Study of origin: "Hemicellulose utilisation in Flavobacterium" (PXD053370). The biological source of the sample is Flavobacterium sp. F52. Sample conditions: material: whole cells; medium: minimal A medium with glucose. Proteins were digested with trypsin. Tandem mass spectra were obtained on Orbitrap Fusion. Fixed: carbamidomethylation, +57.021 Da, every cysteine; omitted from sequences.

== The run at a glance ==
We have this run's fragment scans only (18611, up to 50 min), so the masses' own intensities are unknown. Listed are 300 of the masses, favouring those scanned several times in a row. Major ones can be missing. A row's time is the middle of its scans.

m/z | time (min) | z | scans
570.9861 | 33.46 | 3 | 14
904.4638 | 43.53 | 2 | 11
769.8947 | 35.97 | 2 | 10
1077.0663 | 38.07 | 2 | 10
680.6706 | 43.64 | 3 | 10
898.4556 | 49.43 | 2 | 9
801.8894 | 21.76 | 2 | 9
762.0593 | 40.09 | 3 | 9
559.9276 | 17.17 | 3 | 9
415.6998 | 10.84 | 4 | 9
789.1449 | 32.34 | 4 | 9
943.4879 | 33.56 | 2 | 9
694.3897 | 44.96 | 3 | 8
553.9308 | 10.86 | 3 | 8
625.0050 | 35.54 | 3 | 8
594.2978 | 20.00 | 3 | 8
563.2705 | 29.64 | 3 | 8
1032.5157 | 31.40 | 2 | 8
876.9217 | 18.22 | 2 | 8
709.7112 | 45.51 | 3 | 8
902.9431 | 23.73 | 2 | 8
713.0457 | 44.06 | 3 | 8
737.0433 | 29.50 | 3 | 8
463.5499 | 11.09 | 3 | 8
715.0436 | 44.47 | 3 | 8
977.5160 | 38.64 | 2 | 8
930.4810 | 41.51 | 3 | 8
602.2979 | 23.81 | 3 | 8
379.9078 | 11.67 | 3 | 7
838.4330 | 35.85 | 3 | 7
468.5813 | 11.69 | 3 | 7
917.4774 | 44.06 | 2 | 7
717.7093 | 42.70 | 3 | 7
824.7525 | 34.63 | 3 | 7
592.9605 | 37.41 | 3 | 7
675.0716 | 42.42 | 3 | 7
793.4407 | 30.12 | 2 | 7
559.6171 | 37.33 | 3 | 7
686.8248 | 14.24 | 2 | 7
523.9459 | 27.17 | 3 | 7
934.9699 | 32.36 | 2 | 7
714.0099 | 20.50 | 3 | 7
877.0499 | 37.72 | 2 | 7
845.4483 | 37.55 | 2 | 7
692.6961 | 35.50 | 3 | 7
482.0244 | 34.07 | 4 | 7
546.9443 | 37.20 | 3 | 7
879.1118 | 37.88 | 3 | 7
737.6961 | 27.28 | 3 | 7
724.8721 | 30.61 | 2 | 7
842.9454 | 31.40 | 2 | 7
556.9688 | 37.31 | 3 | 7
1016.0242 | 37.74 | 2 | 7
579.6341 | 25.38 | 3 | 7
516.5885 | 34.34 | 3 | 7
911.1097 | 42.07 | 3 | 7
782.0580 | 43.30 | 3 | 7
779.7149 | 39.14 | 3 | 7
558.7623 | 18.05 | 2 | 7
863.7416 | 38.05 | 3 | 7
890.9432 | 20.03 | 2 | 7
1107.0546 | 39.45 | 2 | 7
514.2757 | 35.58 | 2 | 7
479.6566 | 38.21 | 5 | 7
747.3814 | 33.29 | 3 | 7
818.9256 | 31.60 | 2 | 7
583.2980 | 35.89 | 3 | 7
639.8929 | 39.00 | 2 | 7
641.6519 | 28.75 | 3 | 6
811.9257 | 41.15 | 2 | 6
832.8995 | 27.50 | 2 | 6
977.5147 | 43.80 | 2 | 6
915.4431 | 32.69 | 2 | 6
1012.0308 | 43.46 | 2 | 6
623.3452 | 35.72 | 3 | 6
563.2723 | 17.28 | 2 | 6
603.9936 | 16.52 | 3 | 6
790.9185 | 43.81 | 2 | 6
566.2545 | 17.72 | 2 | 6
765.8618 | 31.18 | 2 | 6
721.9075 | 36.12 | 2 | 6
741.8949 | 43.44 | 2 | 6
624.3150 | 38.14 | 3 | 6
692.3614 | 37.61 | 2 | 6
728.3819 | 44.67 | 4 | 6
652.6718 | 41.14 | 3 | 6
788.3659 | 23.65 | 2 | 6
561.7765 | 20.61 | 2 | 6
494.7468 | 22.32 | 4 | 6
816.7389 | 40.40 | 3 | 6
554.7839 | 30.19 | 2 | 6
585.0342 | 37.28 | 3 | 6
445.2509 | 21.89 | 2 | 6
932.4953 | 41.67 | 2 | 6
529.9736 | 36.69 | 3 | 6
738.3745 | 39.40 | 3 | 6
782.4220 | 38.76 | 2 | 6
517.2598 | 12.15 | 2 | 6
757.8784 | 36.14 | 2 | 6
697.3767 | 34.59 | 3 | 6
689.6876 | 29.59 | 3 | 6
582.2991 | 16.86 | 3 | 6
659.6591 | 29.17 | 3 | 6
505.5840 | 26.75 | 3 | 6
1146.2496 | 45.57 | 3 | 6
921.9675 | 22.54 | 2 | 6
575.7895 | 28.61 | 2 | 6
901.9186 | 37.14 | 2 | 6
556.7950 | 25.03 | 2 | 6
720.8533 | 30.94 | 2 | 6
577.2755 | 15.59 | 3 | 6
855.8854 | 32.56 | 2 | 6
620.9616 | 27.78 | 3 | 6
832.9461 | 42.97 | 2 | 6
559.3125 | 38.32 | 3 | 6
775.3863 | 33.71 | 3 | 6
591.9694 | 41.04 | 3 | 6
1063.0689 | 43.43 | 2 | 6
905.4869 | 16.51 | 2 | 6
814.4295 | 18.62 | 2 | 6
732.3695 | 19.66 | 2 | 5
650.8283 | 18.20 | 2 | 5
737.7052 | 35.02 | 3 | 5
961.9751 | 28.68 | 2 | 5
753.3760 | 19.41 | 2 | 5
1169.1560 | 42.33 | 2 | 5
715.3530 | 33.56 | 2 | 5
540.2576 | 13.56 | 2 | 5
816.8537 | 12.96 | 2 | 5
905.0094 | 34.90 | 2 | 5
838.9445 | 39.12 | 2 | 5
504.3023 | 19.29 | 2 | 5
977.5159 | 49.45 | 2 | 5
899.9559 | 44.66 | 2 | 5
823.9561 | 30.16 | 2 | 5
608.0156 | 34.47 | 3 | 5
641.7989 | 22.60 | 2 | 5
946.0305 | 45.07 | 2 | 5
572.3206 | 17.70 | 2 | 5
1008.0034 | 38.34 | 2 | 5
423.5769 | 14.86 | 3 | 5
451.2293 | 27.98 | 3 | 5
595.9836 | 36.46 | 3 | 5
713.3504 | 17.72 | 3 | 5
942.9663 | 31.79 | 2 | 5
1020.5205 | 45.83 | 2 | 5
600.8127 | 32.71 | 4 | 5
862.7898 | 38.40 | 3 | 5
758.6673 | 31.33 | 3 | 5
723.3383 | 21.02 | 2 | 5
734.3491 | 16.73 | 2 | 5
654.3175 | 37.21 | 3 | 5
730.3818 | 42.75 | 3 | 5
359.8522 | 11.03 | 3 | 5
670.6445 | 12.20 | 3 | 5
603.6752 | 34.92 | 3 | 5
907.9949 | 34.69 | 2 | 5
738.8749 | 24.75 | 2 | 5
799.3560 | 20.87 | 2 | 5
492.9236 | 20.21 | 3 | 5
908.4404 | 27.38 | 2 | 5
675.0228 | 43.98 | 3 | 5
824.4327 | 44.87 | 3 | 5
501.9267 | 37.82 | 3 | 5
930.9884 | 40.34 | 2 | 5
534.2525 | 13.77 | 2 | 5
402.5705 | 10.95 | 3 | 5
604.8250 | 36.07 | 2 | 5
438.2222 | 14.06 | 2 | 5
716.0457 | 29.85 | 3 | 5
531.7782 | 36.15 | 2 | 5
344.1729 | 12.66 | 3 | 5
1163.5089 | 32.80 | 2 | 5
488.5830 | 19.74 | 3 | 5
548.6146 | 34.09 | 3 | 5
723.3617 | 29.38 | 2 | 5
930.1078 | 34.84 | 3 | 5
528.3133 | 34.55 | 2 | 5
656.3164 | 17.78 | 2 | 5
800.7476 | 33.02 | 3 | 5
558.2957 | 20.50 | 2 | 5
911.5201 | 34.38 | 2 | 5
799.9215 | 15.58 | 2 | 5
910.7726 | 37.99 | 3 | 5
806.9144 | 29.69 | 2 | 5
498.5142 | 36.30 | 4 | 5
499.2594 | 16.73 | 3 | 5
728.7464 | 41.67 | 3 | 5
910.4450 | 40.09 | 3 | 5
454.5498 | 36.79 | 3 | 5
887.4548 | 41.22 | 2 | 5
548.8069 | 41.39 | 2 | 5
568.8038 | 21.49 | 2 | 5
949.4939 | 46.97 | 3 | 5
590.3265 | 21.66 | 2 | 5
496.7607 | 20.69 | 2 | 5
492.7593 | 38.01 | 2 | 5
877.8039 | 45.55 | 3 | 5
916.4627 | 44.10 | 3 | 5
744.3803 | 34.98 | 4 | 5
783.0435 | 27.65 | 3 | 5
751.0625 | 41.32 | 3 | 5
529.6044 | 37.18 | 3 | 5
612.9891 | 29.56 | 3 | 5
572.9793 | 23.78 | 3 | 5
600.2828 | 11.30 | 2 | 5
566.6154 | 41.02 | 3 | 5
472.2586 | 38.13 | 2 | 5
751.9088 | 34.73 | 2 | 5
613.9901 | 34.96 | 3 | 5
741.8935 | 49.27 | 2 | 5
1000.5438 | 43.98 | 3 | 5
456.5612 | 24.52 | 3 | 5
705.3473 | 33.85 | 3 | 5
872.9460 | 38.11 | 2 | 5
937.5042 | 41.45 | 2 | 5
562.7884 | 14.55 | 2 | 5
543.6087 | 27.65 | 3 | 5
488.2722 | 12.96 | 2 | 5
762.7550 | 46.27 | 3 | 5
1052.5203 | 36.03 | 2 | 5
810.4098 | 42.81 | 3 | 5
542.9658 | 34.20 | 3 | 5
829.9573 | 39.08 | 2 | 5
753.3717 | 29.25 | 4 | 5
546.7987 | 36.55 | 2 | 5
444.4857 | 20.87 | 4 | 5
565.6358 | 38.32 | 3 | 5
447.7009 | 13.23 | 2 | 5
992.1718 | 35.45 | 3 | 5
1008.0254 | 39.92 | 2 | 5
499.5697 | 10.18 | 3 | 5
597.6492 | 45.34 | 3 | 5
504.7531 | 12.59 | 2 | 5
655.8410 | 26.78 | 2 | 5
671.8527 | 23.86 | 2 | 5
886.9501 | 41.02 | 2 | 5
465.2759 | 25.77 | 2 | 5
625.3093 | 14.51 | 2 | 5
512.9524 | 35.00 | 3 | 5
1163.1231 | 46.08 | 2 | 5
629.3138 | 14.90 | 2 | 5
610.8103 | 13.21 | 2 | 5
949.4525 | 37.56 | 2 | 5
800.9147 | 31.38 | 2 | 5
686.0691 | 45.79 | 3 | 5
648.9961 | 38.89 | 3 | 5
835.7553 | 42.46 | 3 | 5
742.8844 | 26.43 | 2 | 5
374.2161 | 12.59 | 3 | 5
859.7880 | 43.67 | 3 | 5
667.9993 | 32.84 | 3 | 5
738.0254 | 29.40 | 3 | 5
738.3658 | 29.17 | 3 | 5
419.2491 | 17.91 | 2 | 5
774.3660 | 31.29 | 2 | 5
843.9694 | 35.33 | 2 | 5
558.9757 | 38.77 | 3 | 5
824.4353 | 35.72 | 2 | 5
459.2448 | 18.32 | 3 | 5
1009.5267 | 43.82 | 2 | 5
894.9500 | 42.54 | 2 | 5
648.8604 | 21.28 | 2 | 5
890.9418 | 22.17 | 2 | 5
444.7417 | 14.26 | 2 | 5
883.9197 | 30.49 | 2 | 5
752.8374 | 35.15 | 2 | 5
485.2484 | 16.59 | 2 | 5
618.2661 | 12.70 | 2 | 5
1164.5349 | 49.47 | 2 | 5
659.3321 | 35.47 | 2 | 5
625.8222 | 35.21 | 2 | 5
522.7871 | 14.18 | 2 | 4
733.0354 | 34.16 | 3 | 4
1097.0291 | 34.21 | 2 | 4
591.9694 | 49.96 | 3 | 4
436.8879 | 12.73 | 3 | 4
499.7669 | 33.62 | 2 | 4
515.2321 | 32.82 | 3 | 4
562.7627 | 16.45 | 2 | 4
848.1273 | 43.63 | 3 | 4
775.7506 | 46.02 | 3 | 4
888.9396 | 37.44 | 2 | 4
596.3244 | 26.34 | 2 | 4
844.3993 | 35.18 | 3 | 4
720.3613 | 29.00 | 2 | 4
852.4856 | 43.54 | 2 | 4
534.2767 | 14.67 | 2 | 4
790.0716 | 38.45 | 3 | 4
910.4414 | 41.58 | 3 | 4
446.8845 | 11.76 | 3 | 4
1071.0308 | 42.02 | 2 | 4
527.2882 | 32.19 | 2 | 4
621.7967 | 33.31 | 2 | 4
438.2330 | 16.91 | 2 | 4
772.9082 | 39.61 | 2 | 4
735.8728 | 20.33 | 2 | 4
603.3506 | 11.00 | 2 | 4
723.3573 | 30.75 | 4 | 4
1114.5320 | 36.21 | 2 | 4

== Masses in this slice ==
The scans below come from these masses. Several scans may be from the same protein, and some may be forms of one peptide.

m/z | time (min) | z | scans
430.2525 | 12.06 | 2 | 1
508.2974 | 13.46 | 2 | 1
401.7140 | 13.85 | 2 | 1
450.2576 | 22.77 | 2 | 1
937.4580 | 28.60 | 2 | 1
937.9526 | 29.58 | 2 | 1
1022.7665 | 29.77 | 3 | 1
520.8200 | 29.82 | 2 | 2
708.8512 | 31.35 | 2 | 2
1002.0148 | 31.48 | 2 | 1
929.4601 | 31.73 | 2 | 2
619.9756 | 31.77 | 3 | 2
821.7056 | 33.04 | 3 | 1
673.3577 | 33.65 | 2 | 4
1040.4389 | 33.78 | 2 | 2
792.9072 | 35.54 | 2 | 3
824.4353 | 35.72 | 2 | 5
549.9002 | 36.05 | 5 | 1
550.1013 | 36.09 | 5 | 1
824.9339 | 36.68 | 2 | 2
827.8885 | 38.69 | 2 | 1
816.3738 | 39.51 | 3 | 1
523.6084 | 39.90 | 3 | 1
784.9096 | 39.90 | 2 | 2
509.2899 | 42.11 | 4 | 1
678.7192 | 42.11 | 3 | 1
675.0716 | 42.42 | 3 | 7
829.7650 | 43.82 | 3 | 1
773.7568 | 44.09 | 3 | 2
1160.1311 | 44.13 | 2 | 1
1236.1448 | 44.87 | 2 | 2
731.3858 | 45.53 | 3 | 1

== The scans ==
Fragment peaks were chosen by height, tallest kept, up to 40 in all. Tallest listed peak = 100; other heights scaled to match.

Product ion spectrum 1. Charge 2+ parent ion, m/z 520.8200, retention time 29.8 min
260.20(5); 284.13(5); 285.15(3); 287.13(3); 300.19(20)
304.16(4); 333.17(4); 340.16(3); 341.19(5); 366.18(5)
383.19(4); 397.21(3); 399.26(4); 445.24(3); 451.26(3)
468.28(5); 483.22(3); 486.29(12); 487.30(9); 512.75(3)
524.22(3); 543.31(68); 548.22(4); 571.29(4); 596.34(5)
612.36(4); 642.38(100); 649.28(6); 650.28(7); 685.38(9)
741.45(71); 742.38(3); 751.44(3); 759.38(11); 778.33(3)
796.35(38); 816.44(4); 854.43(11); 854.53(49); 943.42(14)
Identified fragments: 260.20 (y2), 300.19 (b3), 383.19 (int. VGPE), 397.21 (int. GPEL), 399.26 (b4), 468.28 (y4-18), 486.29 (y4), 543.31 (y5), 642.38 (y6), 741.45 (y7), 854.53 (y8)
Best hit: SVIVVGPELK (high)

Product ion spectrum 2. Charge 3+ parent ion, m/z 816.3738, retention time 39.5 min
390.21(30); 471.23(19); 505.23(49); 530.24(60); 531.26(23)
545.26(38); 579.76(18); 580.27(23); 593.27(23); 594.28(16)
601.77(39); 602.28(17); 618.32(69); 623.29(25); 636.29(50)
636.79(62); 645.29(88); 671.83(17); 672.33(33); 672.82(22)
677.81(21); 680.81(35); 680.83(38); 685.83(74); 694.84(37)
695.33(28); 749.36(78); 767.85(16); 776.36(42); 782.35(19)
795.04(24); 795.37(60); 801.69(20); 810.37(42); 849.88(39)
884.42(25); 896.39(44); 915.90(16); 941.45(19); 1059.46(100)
Identified fragments: 390.21 (y4), 471.23 (b8^2), 505.23 (y5), 530.24 (y9^2), 579.76 (y10^2), 580.27 (y10^2+i), 593.27 (b10-17^2), 601.77 (b10^2), 618.32 (y6), 623.29 (y11^2), 636.29 (b11-18^2), 636.79 (b11-17^2), 645.29 (b11^2), 685.83 (b12-18^2), 694.84 (b12^2), 749.36 (y7), 767.85 (b13-17^2), 776.36 (b13^2), 782.35 (y14^2), 795.04 (precursor-64^3), 795.37 (precursor-64^3+i), 810.37 (precursor-18^3), 849.88 (b14^2), 884.42 (b7), 896.39 (y8), 941.45 (b8), 1059.46 (y9)
Best hit: NIREDQQGFNSVYM(+15.99)MLDSGAR (high)

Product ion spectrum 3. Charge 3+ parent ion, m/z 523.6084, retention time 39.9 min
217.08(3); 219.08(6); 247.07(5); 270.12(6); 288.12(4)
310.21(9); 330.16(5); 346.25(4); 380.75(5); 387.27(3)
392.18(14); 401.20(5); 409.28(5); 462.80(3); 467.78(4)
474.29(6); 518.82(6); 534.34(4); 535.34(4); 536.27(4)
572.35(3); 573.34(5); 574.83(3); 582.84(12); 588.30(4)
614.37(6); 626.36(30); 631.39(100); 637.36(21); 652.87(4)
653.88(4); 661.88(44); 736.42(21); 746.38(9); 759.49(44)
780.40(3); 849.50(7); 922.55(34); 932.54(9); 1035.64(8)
Identified fragments: 219.08 (a2), 247.07 (b2), 288.12 (int. ASE), 330.16 (int. SEL), 387.27 (y3), 401.20 (int. ASEL), 534.34 (y4), 582.84 (y9^2), 614.37 (y5-17), 626.36 (y10^2), 631.39 (y5), 652.87 (y11-18^2), 661.88 (y11^2), 759.49 (y6), 922.55 (y7), 1035.64 (y8)
Best hit: DMASELYKPFVIR (high)

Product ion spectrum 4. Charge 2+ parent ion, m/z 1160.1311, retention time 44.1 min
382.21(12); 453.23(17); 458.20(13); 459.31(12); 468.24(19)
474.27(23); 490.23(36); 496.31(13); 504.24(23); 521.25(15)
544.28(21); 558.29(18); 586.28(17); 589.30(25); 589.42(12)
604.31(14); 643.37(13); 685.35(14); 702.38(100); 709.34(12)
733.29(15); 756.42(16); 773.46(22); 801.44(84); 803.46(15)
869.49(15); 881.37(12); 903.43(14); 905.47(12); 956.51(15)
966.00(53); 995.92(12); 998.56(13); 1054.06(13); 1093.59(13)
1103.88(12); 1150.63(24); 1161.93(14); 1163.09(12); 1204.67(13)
Identified fragments: 474.27 (b4), 490.23 (int. FNEV), 504.24 (int. LFNE), 586.28 (b5-17), 685.35 (b6-17), 702.38 (b6), 773.46 (a7), 801.44 (b7), 1054.06 (y19^2), 1150.63 (y10), 1204.67 (y11-17)
Best hit: VLFNEVVPEAAGYINDVLTKK (fairly high)

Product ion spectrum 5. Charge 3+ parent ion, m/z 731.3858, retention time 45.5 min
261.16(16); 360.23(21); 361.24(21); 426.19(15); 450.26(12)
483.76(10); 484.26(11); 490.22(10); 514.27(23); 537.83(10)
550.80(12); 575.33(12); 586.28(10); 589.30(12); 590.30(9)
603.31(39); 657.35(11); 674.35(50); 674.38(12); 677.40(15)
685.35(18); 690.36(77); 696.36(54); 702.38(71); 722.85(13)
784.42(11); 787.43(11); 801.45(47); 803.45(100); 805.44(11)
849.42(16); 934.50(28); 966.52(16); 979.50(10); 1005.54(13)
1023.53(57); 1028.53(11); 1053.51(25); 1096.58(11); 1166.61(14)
Relative to scan 4, this peptide measures about 127.11 Da lighter. The peaks in common include scan 4's b6 and b7. Moved by the same mass: that scan's y10 to 1023.53 (y9 here).
Identified fragments: 261.16 (int. LF), 360.23 (b3), 361.24 (y3), 483.76 (y8^2), 484.26 (y8^2+i), 586.28 (b5-17), 603.31 (b5), 674.38 (a6), 685.35 (b6-17), 690.36 (y6), 696.36 (y13^2), 702.38 (b6), 784.42 (b7-17), 801.45 (b7), 803.45 (y7), 966.52 (y8), 1023.53 (y9), 1096.58 (precursor^2)
Best hit: VLFNEVVPEAAGYIN(+0.98)DVLTK (fairly high)

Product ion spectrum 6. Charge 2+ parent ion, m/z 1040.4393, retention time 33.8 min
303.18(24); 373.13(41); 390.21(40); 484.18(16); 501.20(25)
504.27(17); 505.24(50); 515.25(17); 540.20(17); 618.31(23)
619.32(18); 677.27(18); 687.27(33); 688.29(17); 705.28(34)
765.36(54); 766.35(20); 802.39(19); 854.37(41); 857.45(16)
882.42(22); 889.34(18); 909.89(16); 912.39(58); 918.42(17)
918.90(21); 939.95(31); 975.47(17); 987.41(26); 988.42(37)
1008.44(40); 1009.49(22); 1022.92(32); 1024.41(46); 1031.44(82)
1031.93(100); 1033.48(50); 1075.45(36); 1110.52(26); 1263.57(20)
Identified fragments: 303.18 (y3), 373.13 (b3), 390.21 (y4), 501.20 (b4), 505.24 (y5), 540.20 (b5-18), 687.27 (b6-18), 705.28 (b6), 765.36 (y7), 854.37 (y15^2), 909.89 (y16-17^2), 912.39 (y8), 987.41 (b9-18), 1008.44 (precursor-64^2), 1031.44 (precursor-18^2), 1031.93 (precursor-17^2), 1075.45 (y9), 1110.52 (y10-64)
Best hit: EDQQGFNSVYM(+15.99)M(+15.99)LDSGAR (high)

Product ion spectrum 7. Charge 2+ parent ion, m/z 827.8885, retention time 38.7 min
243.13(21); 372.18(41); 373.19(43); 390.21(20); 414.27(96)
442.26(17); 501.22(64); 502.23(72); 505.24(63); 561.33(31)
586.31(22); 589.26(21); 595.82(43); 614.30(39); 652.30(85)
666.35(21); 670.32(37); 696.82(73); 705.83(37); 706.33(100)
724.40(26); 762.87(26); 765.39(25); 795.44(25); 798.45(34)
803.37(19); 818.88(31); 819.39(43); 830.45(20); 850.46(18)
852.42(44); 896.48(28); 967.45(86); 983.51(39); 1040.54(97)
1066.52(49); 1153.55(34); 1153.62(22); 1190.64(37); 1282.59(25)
Identified fragments: 373.19 (b3), 390.21 (y3), 502.23 (b4), 505.24 (y4), 589.26 (b5), 652.30 (y5), 670.32 (b6-18), 696.82 (y12-18^2), 705.83 (y12^2), 765.39 (y6), 803.37 (b7), 818.88 (precursor-18^2), 819.39 (precursor-18^2+i), 852.42 (y7), 967.45 (y8), 1066.52 (y9), 1153.55 (y10), 1282.59 (y11)
Best hit: MLQESVDSLFDNTR (high)

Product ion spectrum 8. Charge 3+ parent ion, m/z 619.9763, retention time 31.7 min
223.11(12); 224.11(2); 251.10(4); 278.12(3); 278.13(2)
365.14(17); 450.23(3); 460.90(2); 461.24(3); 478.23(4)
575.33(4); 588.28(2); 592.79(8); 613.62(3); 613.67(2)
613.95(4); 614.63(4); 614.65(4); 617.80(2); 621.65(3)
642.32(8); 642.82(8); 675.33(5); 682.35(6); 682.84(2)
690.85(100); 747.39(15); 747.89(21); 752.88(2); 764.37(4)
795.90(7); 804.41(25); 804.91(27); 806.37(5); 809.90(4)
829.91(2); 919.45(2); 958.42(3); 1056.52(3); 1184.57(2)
Identified fragments: 223.11 (a2), 224.11 (y4^2), 251.10 (b2), 365.14 (b3), 450.23 (a4), 478.23 (b4), 575.33 (int. PVGAHL), 592.79 (y11^2), 642.32 (y12^2), 642.82 (y12^2+i), 675.33 (y6), 690.85 (y13^2), 747.39 (y14^2), 747.89 (y14^2+i), 795.90 (y15-17^2), 804.41 (y15^2), 804.91 (y15^2+i), 806.37 (y7), 919.45 (y8), 1056.52 (y9), 1184.57 (y11)
Best hit: SYNLPVGAHLMVENGEK (high)

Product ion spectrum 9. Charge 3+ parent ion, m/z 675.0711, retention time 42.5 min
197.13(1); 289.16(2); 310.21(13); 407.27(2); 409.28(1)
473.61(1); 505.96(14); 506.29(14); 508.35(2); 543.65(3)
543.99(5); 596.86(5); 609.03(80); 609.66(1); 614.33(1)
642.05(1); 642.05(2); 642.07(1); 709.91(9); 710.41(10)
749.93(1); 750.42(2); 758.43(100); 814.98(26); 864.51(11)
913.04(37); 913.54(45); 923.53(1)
Identified fragments: 289.16 (y3), 310.21 (int. PVI), 407.27 (int. PVIP), 409.28 (int. VPVI), 508.35 (b5), 596.86 (y11^2), 609.03 (y17^3), 614.33 (y6), 642.05 (y18^3), 709.91 (y13^2), 710.41 (y13^2+i), 749.93 (y14-17^2), 758.43 (y14^2), 814.98 (y15^2), 864.51 (y16^2), 913.04 (y17^2), 913.54 (y17^2+i), 923.53 (y9)
Best hit: VVPVIPPELRPLVPLDGGR (high)

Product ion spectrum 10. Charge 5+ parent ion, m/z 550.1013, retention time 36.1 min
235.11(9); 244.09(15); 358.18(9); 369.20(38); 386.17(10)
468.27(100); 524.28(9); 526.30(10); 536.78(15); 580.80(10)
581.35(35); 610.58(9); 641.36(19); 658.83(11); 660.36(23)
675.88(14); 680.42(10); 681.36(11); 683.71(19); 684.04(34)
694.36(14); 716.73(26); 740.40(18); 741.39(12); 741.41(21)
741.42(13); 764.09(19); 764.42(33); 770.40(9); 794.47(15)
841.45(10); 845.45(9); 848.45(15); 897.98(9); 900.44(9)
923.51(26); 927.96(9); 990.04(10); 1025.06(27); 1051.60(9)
Identified fragments: 369.20 (y3), 386.17 (int. NEAA), 468.27 (y4), 526.30 (y9^2), 581.35 (y5), 675.88 (y12^2), 680.42 (y6), 683.71 (y19^3), 684.04 (y19^3+i), 716.73 (y20^3), 740.40 (y21^3), 764.09 (y22^3), 764.42 (y22^3+i), 923.51 (y8), 1025.06 (y19^2), 1051.60 (y9)
Best hit: VLNEAAVAGKVDDLEGLKENVIVGHR picked at isotope +1 (low); alternatively VLN(+0.98)EAAVAGKVDDLEGLKENVIVGHR (very low)
The 1 Da shift has two readings: isotope or deamidation.

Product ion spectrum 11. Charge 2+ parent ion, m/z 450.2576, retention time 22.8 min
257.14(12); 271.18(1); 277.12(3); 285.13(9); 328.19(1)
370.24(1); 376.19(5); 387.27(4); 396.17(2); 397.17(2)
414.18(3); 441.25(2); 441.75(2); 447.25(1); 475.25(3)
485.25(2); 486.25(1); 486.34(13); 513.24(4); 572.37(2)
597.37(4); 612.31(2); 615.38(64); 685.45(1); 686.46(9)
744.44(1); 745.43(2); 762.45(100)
Identified fragments: 257.14 (a2), 271.18 (y2-17), 277.12 (int. FE), 285.13 (b2), 328.19 (int. EVV), 370.24 (y3-17), 376.19 (int. FEV), 387.27 (y3), 396.17 (b3-18), 414.18 (b3), 441.25 (precursor-18^2), 475.25 (int. FEVV), 485.25 (a4), 486.34 (y4), 513.24 (b4), 597.37 (y5-18), 612.31 (b5), 615.38 (y5), 744.44 (y6-18), 745.43 (y6-17), 762.45 (y6)
Best hit: HFEVVIR (high)

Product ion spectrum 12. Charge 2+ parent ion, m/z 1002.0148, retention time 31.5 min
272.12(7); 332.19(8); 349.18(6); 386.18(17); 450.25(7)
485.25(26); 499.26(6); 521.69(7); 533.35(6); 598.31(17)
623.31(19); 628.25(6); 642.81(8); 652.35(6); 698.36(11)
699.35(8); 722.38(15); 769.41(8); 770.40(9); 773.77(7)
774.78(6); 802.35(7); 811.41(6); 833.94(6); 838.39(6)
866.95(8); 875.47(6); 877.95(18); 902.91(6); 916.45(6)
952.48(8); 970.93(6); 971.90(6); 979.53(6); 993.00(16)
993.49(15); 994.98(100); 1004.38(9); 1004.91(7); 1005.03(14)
Identified fragments: 386.18 (b3), 485.25 (b4), 698.36 (b7), 722.38 (y15-18^2), 769.41 (b8), 877.95 (y18^2), 993.00 (precursor-18^2), 993.49 (precursor-17^2)
Best hit: TFHVGGVAGGISEESSIVTR (fairly high)

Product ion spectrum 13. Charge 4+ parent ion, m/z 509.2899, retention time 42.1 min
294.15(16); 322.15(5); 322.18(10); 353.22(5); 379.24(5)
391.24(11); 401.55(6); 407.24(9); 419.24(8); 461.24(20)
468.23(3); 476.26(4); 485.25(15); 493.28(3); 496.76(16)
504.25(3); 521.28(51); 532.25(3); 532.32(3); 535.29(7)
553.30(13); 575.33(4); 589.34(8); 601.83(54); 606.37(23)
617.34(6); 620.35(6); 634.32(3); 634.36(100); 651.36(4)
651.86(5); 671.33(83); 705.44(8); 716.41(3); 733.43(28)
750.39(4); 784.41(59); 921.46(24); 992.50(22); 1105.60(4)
Identified fragments: 294.15 (b3), 322.18 (y2), 379.24 (a4), 401.55 (y9^3), 407.24 (b4), 419.24 (int. PIAH), 461.24 (y6^2), 468.23 (y3-17), 485.25 (y3), 496.76 (y7^2), 504.25 (b5-17), 521.28 (b5), 532.32 (int. PIAHI), 553.30 (y8^2), 601.83 (y9^2), 606.37 (a6), 617.34 (b6-17), 634.36 (b6), 651.36 (y10^2), 651.86 (y10^2+i), 671.33 (y4), 705.44 (a7), 716.41 (b7-17), 733.43 (b7), 784.41 (y5), 921.46 (y6), 992.50 (y7), 1105.60 (y8)
Best hit: VGHINLVVPIAHIWYFR (high)

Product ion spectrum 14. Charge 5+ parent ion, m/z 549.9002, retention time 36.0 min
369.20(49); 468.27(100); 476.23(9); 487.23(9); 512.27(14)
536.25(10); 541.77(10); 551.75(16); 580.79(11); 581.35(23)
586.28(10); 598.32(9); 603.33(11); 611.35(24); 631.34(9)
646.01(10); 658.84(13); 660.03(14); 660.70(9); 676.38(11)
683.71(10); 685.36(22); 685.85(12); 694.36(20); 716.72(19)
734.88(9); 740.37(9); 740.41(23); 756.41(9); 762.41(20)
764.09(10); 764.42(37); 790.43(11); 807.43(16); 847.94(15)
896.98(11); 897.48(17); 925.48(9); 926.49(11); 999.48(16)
Identified fragments: 369.20 (y3), 468.27 (y4), 581.35 (y5), 598.32 (b6), 611.35 (y11^2), 660.03 (y18^3), 683.71 (y19^3), 716.72 (y20^3), 740.41 (y21^3), 764.09 (y22^3), 807.43 (b9-18), 847.94 (b17^2), 896.98 (y16^2), 897.48 (y16^2+i)
Best hit: VLNEAAVAGKVDDLEGLKENVIVGHR (fairly high)

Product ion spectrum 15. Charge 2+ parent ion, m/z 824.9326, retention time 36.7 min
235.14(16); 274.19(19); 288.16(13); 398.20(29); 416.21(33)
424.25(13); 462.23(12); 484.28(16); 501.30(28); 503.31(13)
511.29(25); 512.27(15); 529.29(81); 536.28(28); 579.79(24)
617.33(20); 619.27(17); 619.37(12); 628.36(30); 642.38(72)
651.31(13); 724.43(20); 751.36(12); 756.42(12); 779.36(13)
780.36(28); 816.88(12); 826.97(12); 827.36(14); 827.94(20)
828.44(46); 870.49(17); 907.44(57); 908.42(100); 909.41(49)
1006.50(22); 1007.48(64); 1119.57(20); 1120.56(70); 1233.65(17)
Identified fragments: 274.19 (y2), 398.20 (b4-18), 416.21 (b4), 511.29 (b5-18), 512.27 (b5-17), 529.29 (b5), 536.28 (y4), 617.33 (y10^2), 642.38 (b6), 651.31 (y5), 724.43 (b7-17), 780.36 (y6), 908.42 (y7), 1007.48 (y8), 1120.56 (y9), 1233.65 (y10)
Best hit: LSSQILVQEN(+0.98)DFVR (fairly high)

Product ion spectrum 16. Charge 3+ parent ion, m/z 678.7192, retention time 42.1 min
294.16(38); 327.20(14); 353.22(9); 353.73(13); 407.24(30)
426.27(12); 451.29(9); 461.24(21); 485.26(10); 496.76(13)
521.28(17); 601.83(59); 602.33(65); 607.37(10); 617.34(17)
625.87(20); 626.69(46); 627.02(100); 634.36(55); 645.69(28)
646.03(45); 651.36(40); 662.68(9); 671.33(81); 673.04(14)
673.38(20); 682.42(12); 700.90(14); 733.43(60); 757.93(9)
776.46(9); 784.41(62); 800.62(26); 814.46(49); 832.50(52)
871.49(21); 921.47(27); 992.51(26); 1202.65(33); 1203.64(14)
The same neutral mass as scan 13, in a different charge state and at about the same time. Shared peaks include that scan's y4, y5, y6, y6^2, y7, y7^2, y9^2 and y10^2.
Identified fragments: 294.16 (b3), 327.20 (int. NLV), 407.24 (b4), 426.27 (int. NLVV), 461.24 (y6^2), 485.26 (y3), 496.76 (y7^2), 521.28 (b5), 601.83 (y9^2), 602.33 (y9^2+i), 617.34 (b6-17), 625.87 (b12^2), 626.69 (y15^3), 627.02 (y15^3+i), 634.36 (b6), 645.69 (y16^3), 646.03 (y16^3+i), 651.36 (y10^2), 671.33 (y4), 673.04 (precursor-17^3), 673.38 (precursor-17^3+i), 682.42 (b13^2), 700.90 (y11^2), 733.43 (b7), 784.41 (y5), 814.46 (y13^2), 832.50 (b8), 921.47 (y6), 992.51 (y7), 1202.65 (y9)
Best hit: VGHINLVVPIAHIWYFR (high)

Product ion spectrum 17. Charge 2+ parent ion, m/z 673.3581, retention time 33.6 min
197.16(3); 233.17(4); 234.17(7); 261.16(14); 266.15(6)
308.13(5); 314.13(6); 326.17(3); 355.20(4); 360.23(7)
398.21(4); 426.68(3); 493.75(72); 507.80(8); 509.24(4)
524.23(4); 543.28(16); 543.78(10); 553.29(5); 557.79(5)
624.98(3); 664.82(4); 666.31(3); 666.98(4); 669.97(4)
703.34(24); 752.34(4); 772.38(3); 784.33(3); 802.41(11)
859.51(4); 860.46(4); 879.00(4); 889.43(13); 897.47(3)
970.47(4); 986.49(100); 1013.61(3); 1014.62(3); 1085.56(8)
Identified fragments: 233.17 (a2), 261.16 (b2), 355.20 (int. PSVA), 360.23 (b3), 493.75 (y9^2), 543.28 (y10^2), 703.34 (y6), 802.41 (y7), 889.43 (y8), 986.49 (y9), 1085.56 (y10)
Best hit: FIVPSVADNVER (fairly high)

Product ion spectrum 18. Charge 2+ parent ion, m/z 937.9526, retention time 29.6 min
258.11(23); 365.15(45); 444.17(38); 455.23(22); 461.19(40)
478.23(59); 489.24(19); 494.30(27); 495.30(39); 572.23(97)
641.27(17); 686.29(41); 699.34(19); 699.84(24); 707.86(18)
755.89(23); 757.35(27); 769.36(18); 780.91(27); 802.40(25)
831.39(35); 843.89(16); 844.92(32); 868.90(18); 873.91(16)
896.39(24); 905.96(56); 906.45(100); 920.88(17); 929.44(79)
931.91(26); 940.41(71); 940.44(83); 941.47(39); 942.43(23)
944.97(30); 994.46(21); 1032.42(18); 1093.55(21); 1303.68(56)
Identified fragments: 365.15 (b3), 461.19 (b4-17), 478.23 (b4), 699.34 (y13^2), 699.84 (y13^2+i), 755.89 (y14^2), 802.40 (b8), 905.96 (precursor-64^2), 906.45 (precursor-64^2+i), 929.44 (precursor-17^2)
Best hit: SYNLPVGAHLM(+15.99)VEDGEK (low)

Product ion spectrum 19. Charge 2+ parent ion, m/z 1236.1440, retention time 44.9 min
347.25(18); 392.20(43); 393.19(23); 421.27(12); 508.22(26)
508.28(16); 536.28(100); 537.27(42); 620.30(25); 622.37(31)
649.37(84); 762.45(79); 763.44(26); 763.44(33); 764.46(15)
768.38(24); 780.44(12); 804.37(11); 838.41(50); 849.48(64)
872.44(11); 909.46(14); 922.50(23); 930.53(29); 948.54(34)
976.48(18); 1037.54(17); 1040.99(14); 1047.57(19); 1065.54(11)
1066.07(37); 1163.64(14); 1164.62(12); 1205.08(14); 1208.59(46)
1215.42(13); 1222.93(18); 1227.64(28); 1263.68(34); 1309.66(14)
Identified fragments: 392.20 (y3), 536.28 (b5), 620.30 (y5), 649.37 (b6), 762.45 (b7), 838.41 (y7), 849.48 (b8), 909.46 (y8), 930.53 (b9-18), 948.54 (b9), 1065.54 (y20^2), 1164.62 (b11), 1208.59 (y11), 1227.64 (precursor-17^2), 1263.68 (b12)
Best hit: DIIGHILSVTDVPTTAAFLDNMK (high)

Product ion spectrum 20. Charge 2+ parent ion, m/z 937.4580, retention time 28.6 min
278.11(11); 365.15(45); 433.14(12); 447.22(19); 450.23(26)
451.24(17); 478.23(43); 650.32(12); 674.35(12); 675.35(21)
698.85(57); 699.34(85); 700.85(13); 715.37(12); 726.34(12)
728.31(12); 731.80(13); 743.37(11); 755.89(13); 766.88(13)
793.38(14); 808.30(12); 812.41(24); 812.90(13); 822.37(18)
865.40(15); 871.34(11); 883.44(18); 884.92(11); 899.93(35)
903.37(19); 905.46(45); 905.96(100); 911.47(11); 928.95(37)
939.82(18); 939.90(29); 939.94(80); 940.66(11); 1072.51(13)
Compared with scan 8, this peptide measures about 15.99 Da heavier. Recurring here: that scan's b3 and b4. Moved by the same mass, divided by the ion's charge: that scan's y7 to 822.37, y9 to 1072.51, y12^2 to 650.32, y13^2 to 698.85, y15^2 to 812.41.
Identified fragments: 365.15 (b3), 447.22 (y4), 450.23 (a4), 478.23 (b4), 650.32 (y12^2), 674.35 (b6), 698.85 (y13^2), 699.34 (y13^2+i), 812.41 (y15^2), 822.37 (y7), 905.46 (precursor-64^2), 928.95 (precursor-17^2), 1072.51 (y9)
Best hit: SYNLPVGAHLM(+15.99)VENGEK (high)

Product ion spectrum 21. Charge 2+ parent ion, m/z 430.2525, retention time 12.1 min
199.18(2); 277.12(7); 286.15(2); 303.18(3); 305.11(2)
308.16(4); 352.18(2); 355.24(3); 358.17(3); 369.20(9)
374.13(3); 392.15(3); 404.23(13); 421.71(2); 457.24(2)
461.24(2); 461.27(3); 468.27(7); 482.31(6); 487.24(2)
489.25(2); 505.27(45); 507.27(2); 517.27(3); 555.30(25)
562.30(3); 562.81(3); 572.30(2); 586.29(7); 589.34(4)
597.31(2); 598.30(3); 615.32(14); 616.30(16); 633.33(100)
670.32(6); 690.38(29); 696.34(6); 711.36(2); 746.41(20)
Identified fragments: 286.15 (y3-17), 303.18 (y3), 308.16 (y6-18^2), 355.24 (b3), 404.23 (y4), 505.27 (y5), 615.32 (y6-18), 616.30 (y6-17), 633.33 (y6), 746.41 (y7)
Best hit: IIQTTAGR (high)

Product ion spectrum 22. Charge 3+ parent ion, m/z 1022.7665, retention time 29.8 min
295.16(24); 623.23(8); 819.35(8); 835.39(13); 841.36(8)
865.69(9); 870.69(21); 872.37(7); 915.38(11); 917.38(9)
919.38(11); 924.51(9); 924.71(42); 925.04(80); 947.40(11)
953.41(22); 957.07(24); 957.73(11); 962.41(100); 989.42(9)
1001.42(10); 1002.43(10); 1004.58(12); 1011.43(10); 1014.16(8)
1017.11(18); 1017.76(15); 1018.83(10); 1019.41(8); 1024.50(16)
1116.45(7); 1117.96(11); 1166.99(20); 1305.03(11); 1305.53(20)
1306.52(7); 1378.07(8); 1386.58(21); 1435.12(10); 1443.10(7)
Identified fragments: 295.16 (y2), 623.23 (b5), 835.39 (b7), 872.37 (b15^2), 962.41 (b9-17), 1019.41 (b17^2), 1116.45 (y18^2), 1166.99 (b20-18^2), 1305.03 (b22^2), 1305.53 (y10-18), 1306.52 (y10-17), 1378.07 (b23-17^2), 1386.58 (b23^2), 1443.10 (b24^2)
Best hit: EYDNTIVGSKDDYNEM(+15.99)M(+15.99)ANKEEYIY (fairly high)

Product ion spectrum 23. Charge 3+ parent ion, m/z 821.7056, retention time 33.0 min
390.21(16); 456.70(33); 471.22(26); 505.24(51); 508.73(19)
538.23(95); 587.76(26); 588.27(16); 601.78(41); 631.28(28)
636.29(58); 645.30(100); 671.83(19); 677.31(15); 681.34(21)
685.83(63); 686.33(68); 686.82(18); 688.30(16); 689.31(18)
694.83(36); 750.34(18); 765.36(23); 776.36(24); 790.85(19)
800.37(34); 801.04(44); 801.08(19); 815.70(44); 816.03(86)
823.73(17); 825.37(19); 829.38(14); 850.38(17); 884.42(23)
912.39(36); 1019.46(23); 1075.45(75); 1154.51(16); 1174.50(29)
Compared with scan 2, the neutral mass is about 16.00 Da heavier. The peaks in common include scan 2's b7, b8^2, b10^2, b11^2, b12^2, b13^2, y4 and y5. Moved by the same mass, divided by the ion's charge: scan 2's y7 to 765.36, y8 to 912.39, y9 to 1075.45, y9^2 to 538.23, y10^2 to 587.76.
Identified fragments: 390.21 (y4), 456.70 (y8^2), 471.22 (b8^2), 505.24 (y5), 538.23 (y9^2), 587.76 (y10^2), 601.78 (b10^2), 631.28 (y11^2), 636.29 (b11-18^2), 645.30 (b11^2), 685.83 (b12-18^2), 686.33 (b12-18^2+i), 688.30 (y12^2), 694.83 (b12^2), 765.36 (y7), 776.36 (b13^2), 800.37 (precursor-64^3), 815.70 (precursor-18^3), 816.03 (precursor-17^3), 884.42 (b7), 912.39 (y8), 1075.45 (y9)
Best hit: NIREDQQGFNSVYM(+15.99)M(+15.99)LDSGAR (high)

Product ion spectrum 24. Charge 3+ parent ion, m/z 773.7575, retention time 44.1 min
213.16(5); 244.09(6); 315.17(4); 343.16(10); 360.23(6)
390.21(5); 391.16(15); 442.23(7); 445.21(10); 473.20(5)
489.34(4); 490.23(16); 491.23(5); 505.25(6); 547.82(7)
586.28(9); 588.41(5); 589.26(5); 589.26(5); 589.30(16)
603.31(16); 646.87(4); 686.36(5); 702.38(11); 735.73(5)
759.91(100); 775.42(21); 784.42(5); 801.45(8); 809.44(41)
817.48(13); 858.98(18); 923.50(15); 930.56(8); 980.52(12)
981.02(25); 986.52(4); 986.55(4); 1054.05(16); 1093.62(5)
The same neutral mass as scan 4, at another charge and at about the same time. Recurring here: that scan's b6, b7 and y19^2.
Identified fragments: 213.16 (b2), 244.09 (int. NE), 343.16 (int. NEV), 360.23 (b3), 391.16 (int. FNE), 442.23 (int. NEVV), 489.34 (y4), 490.23 (int. FNEV), 586.28 (b5-17), 588.41 (y5), 589.26 (int. PEAAGY), 603.31 (b5), 646.87 (y12^2), 702.38 (b6), 759.91 (y14^2), 784.42 (b7-17), 801.45 (b7), 809.44 (y15^2), 817.48 (y7), 858.98 (y16^2), 923.50 (y17^2), 930.56 (y8), 980.52 (y18^2), 981.02 (y18^2+i), 1054.05 (y19^2), 1093.62 (y9)
Best hit: VLFNEVVPEAAGYINDVLTKK (high)

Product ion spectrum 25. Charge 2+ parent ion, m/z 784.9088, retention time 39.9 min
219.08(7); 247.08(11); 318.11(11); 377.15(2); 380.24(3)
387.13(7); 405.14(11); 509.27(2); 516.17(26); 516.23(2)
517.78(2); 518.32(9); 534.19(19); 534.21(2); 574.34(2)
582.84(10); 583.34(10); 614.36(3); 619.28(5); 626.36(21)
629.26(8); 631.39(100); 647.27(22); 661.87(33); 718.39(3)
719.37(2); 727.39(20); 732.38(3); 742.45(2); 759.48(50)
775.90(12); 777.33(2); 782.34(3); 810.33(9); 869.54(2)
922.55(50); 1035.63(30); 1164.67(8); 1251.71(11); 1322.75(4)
Same neutral mass as scan 3, at another charge and at about the same time. The peaks in common include scan 3's b2, y5, y6, y7, y8, y9^2, y10^2 and y11^2.
Identified fragments: 219.08 (a2), 247.08 (b2), 318.11 (b3), 377.15 (a4), 380.24 (y6^2), 387.13 (b4-18), 405.14 (b4), 516.17 (b5-18), 518.32 (y8^2), 534.19 (b5), 582.84 (y9^2), 583.34 (y9^2+i), 614.36 (y5-17), 619.28 (a6), 626.36 (y10^2), 629.26 (b6-18), 631.39 (y5), 647.27 (b6), 661.87 (y11^2), 718.39 (y12-18^2), 727.39 (y12^2), 759.48 (y6), 775.90 (precursor-18^2), 782.34 (a7), 810.33 (b7), 922.55 (y7), 1035.63 (y8), 1164.67 (y9), 1251.71 (y10), 1322.75 (y11)
Best hit: DMASELYKPFVIR (high)

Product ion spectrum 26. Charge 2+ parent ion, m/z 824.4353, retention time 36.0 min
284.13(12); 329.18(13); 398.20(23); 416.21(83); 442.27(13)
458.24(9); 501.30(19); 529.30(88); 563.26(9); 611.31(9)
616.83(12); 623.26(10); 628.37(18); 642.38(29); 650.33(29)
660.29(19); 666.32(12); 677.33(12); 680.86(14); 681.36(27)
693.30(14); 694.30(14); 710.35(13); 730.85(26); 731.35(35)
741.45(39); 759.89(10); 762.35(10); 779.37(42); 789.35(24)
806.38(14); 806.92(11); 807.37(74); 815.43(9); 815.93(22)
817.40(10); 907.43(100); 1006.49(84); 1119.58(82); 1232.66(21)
Relative to scan 15, the neutral mass is about 0.99 Da lighter. Shared peaks include scan 15's b4, b5 and b6. Moved by the same mass: that scan's y5 to 650.33, y6 to 779.37, y7 to 907.43, y8 to 1006.49, y9 to 1119.58.
Identified fragments: 329.18 (int. SQI), 398.20 (b4-18), 416.21 (b4), 442.27 (int. SQIL), 501.30 (a5), 529.30 (b5), 616.83 (y10^2), 642.38 (b6), 650.33 (y5), 680.86 (y11^2), 741.45 (b7), 779.37 (y6), 815.43 (precursor-18^2), 815.93 (precursor-17^2), 907.43 (y7), 1006.49 (y8), 1119.58 (y9), 1232.66 (y10)
Best hit: LSSQILVQENDFVR (high)

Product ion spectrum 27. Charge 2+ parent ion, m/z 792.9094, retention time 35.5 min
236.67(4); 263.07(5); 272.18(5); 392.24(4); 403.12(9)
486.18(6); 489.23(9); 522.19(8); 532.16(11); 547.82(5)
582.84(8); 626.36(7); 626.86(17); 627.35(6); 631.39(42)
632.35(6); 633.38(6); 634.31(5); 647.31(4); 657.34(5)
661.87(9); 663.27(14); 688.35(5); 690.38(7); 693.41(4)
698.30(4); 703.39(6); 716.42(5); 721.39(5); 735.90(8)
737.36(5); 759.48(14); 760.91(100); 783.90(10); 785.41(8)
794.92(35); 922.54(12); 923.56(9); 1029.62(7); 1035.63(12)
Compared with scan 3, this peptide measures about 16.00 Da heavier. The peaks in common include scan 3's y5, y6, y7, y8, y9^2, y10^2 and y11^2.
Identified fragments: 263.07 (b2), 403.12 (b4-18), 486.18 (b5-64), 532.16 (b5-18), 582.84 (y9^2), 626.36 (y10^2), 631.39 (y5), 661.87 (y11^2), 663.27 (b6), 759.48 (y6), 760.91 (precursor-64^2), 783.90 (precursor-18^2), 922.54 (y7), 1035.63 (y8)
Best hit: DM(+15.99)ASELYKPFVIR (high)

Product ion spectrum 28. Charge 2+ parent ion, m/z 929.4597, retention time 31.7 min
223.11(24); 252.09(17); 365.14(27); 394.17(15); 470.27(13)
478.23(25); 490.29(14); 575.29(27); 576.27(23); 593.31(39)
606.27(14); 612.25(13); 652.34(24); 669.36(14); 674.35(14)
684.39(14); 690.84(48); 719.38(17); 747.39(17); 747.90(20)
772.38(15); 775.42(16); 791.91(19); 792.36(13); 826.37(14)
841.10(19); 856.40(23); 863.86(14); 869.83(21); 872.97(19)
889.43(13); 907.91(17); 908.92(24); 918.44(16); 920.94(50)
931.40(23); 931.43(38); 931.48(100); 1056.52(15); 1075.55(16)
The same neutral mass as scan 8, at another charge and at about the same time. Shared peaks include scan 8's b3, b4, y9, y13^2 and y14^2.
Identified fragments: 223.11 (a2), 365.14 (b3), 478.23 (b4), 575.29 (b5), 576.27 (y5), 674.35 (b6), 690.84 (y13^2), 747.39 (y14^2), 856.40 (b16^2), 920.94 (precursor-17^2), 1056.52 (y9)
Best hit: SYNLPVGAHLMVENGEK (fairly high)

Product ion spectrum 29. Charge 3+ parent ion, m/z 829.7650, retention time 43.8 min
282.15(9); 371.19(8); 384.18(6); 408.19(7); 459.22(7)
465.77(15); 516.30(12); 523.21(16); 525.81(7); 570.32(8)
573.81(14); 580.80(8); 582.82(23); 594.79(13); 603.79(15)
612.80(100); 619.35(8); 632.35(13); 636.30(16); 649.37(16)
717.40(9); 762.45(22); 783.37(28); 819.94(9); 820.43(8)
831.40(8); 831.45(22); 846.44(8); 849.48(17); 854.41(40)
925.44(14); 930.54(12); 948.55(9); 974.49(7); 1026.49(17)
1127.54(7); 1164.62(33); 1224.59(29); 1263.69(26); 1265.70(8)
Against scan 19, this peptide measures about 16.00 Da heavier. Recurring here: scan 19's b6, b7, b8, b9, b11 and b12. Shifted by that mass: scan 19's y3 to 408.19, y5 to 636.30, y7 to 854.41, y8 to 925.44, y11 to 1224.59.
Identified fragments: 371.19 (int. PTTA), 408.19 (y3), 459.22 (y4-64), 465.77 (b9-18^2), 516.30 (b10-18^2), 523.21 (y4), 573.81 (b11-18^2), 580.80 (y11-64^2), 582.82 (b11^2), 603.79 (y11-18^2), 612.80 (y11^2), 632.35 (b12^2), 636.30 (y5), 649.37 (b6), 762.45 (b7), 783.37 (y6), 849.48 (b8), 854.41 (y7), 925.44 (y8), 930.54 (b9-18), 948.55 (b9), 1026.49 (y9), 1127.54 (y10), 1164.62 (b11), 1224.59 (y11), 1263.69 (b12)
Best hit: DIIGHILSVTDVPTTAAFLDNM(+15.99)K (high)

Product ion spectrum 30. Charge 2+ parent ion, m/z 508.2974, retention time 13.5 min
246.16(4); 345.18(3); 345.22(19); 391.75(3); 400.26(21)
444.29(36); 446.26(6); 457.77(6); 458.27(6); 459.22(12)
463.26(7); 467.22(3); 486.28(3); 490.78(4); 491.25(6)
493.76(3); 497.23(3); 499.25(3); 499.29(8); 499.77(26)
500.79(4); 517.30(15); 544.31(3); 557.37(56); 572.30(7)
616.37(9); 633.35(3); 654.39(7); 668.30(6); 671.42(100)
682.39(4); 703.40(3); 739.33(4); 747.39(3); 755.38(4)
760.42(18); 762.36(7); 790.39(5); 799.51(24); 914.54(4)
Identified fragments: 345.18 (b3), 345.22 (y3), 391.75 (y7-17^2), 400.26 (y7^2), 444.29 (y4), 457.77 (y8^2), 458.27 (y8^2+i), 459.22 (b4), 499.29 (precursor-18^2), 544.31 (a5), 557.37 (y5), 572.30 (b5), 654.39 (y6-17), 671.42 (y6), 799.51 (y7), 914.54 (y8)
Best hit: TDKNLVVAR (high)

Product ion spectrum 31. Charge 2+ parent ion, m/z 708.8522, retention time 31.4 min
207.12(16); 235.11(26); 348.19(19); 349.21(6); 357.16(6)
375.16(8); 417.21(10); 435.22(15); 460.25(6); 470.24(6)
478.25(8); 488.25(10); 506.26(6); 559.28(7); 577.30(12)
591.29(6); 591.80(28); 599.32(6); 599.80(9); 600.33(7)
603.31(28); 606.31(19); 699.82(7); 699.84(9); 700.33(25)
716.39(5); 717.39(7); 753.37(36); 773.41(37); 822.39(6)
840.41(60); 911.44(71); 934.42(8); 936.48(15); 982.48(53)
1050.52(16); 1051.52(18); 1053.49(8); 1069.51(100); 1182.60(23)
Identified fragments: 207.12 (a2), 235.11 (b2), 348.19 (b3), 349.21 (y3), 417.21 (b4-18), 435.22 (b4), 478.25 (y4), 488.25 (b5-18), 506.26 (b5), 559.28 (b6-18), 577.30 (b6), 591.80 (y11^2), 606.31 (y5), 699.84 (precursor-18^2), 700.33 (precursor-17^2), 753.37 (y6), 822.39 (y7-18), 840.41 (y7), 911.44 (y8), 982.48 (y9), 1069.51 (y10), 1182.60 (y11)
Best hit: SFISAASFQETTK (high)

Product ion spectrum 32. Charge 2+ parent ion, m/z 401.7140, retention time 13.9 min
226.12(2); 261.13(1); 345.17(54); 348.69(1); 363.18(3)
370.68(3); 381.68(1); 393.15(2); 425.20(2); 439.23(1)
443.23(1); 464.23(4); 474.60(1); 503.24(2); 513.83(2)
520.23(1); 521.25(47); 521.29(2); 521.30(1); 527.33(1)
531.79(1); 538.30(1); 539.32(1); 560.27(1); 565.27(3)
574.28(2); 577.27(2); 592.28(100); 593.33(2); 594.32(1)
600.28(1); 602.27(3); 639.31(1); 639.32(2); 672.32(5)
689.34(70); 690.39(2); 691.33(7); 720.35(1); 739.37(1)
Identified fragments: 261.13 (y5^2), 345.17 (y7^2), 363.18 (y3), 464.23 (y4), 503.24 (y5-18), 521.25 (y5), 574.28 (y6-18), 592.28 (y6), 672.32 (y7-17), 689.34 (y7)
Best hit: IPAGTGMR (high)

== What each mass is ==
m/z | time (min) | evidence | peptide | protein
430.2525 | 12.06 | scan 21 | IIQTTAGR | rpoC
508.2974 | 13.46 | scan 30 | TDKNLVVAR | rpoC
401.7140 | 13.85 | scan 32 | IPAGTGMR | rpoC
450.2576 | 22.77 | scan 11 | HFEVVIR | rpoC
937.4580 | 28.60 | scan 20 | SYNLPVGAHLM(+15.99)VENGEK | rpoC
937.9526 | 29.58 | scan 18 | SYNLPVGAHLM(+15.99)VEDGEK (uncertain) | rpoC (or a close relative), if the peptide is right
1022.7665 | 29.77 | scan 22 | EYDNTIVGSKDDYNEM(+15.99)M(+15.99)ANKEEYIY | rpoC
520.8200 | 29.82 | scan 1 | SVIVVGPELK | rpoC
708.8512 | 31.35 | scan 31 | SFISAASFQETTK | rpoC
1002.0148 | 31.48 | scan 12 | TFHVGGVAGGISEESSIVTR | rpoC
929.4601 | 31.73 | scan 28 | SYNLPVGAHLMVENGEK | rpoC
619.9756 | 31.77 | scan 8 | SYNLPVGAHLMVENGEK | rpoC
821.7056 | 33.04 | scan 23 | NIREDQQGFNSVYM(+15.99)M(+15.99)LDSGAR | rpoC
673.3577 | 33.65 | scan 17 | FIVPSVADNVER | DUF493 domain containing protein (A0A1G5JH29)
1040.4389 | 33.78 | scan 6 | EDQQGFNSVYM(+15.99)M(+15.99)LDSGAR | rpoC
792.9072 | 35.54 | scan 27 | DM(+15.99)ASELYKPFVIR | rpoC
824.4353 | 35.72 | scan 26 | LSSQILVQENDFVR | rpoC
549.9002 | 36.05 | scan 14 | VLNEAAVAGKVDDLEGLKENVIVGHR | rpoC
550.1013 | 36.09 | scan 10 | VLNEAAVAGKVDDLEGLKENVIVGHR picked at isotope +1 (uncertain) | rpoC
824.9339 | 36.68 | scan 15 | LSSQILVQEN(+0.98)DFVR | rpoC
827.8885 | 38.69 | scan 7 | MLQESVDSLFDNTR | rpoC
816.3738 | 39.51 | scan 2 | NIREDQQGFNSVYM(+15.99)MLDSGAR | rpoC
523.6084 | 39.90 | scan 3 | DMASELYKPFVIR | rpoC
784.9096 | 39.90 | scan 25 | DMASELYKPFVIR | rpoC
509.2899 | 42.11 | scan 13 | VGHINLVVPIAHIWYFR | rpoC
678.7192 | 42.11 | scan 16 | VGHINLVVPIAHIWYFR | rpoC
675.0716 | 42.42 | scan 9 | VVPVIPPELRPLVPLDGGR | rpoC
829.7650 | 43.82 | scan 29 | DIIGHILSVTDVPTTAAFLDNM(+15.99)K | rpoC
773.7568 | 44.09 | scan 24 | VLFNEVVPEAAGYINDVLTKK | rpoC
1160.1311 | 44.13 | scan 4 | VLFNEVVPEAAGYINDVLTKK | rpoC
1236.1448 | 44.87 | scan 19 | DIIGHILSVTDVPTTAAFLDNMK | rpoC
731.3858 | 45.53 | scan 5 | VLFNEVVPEAAGYIN(+0.98)DVLTK | rpoC

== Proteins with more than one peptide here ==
- Scans 1, 2, 3, 4, 5, 6, 7, 8, 9, 10, 11, 12, 13, 14, 15, 16, 19, 20, 21, 22, 23, 24, 25, 26, 27, 28, 29, 30, 31 and 32: 20 peptides of DNA-directed RNA polymerase subunit beta' (rpoC, A0A444W0W1, Flavobacterium anhuiense). These scans cover residues 123-139, 283-301, 340-353, 395-404, 413-425, 612-640, 644-666, 741-761, 970-989, 1126-1142, 1219-1232, 1279-1285, 1355-1363 and 1386-1457 of its 1457 residues. Scan 18 may belong here too.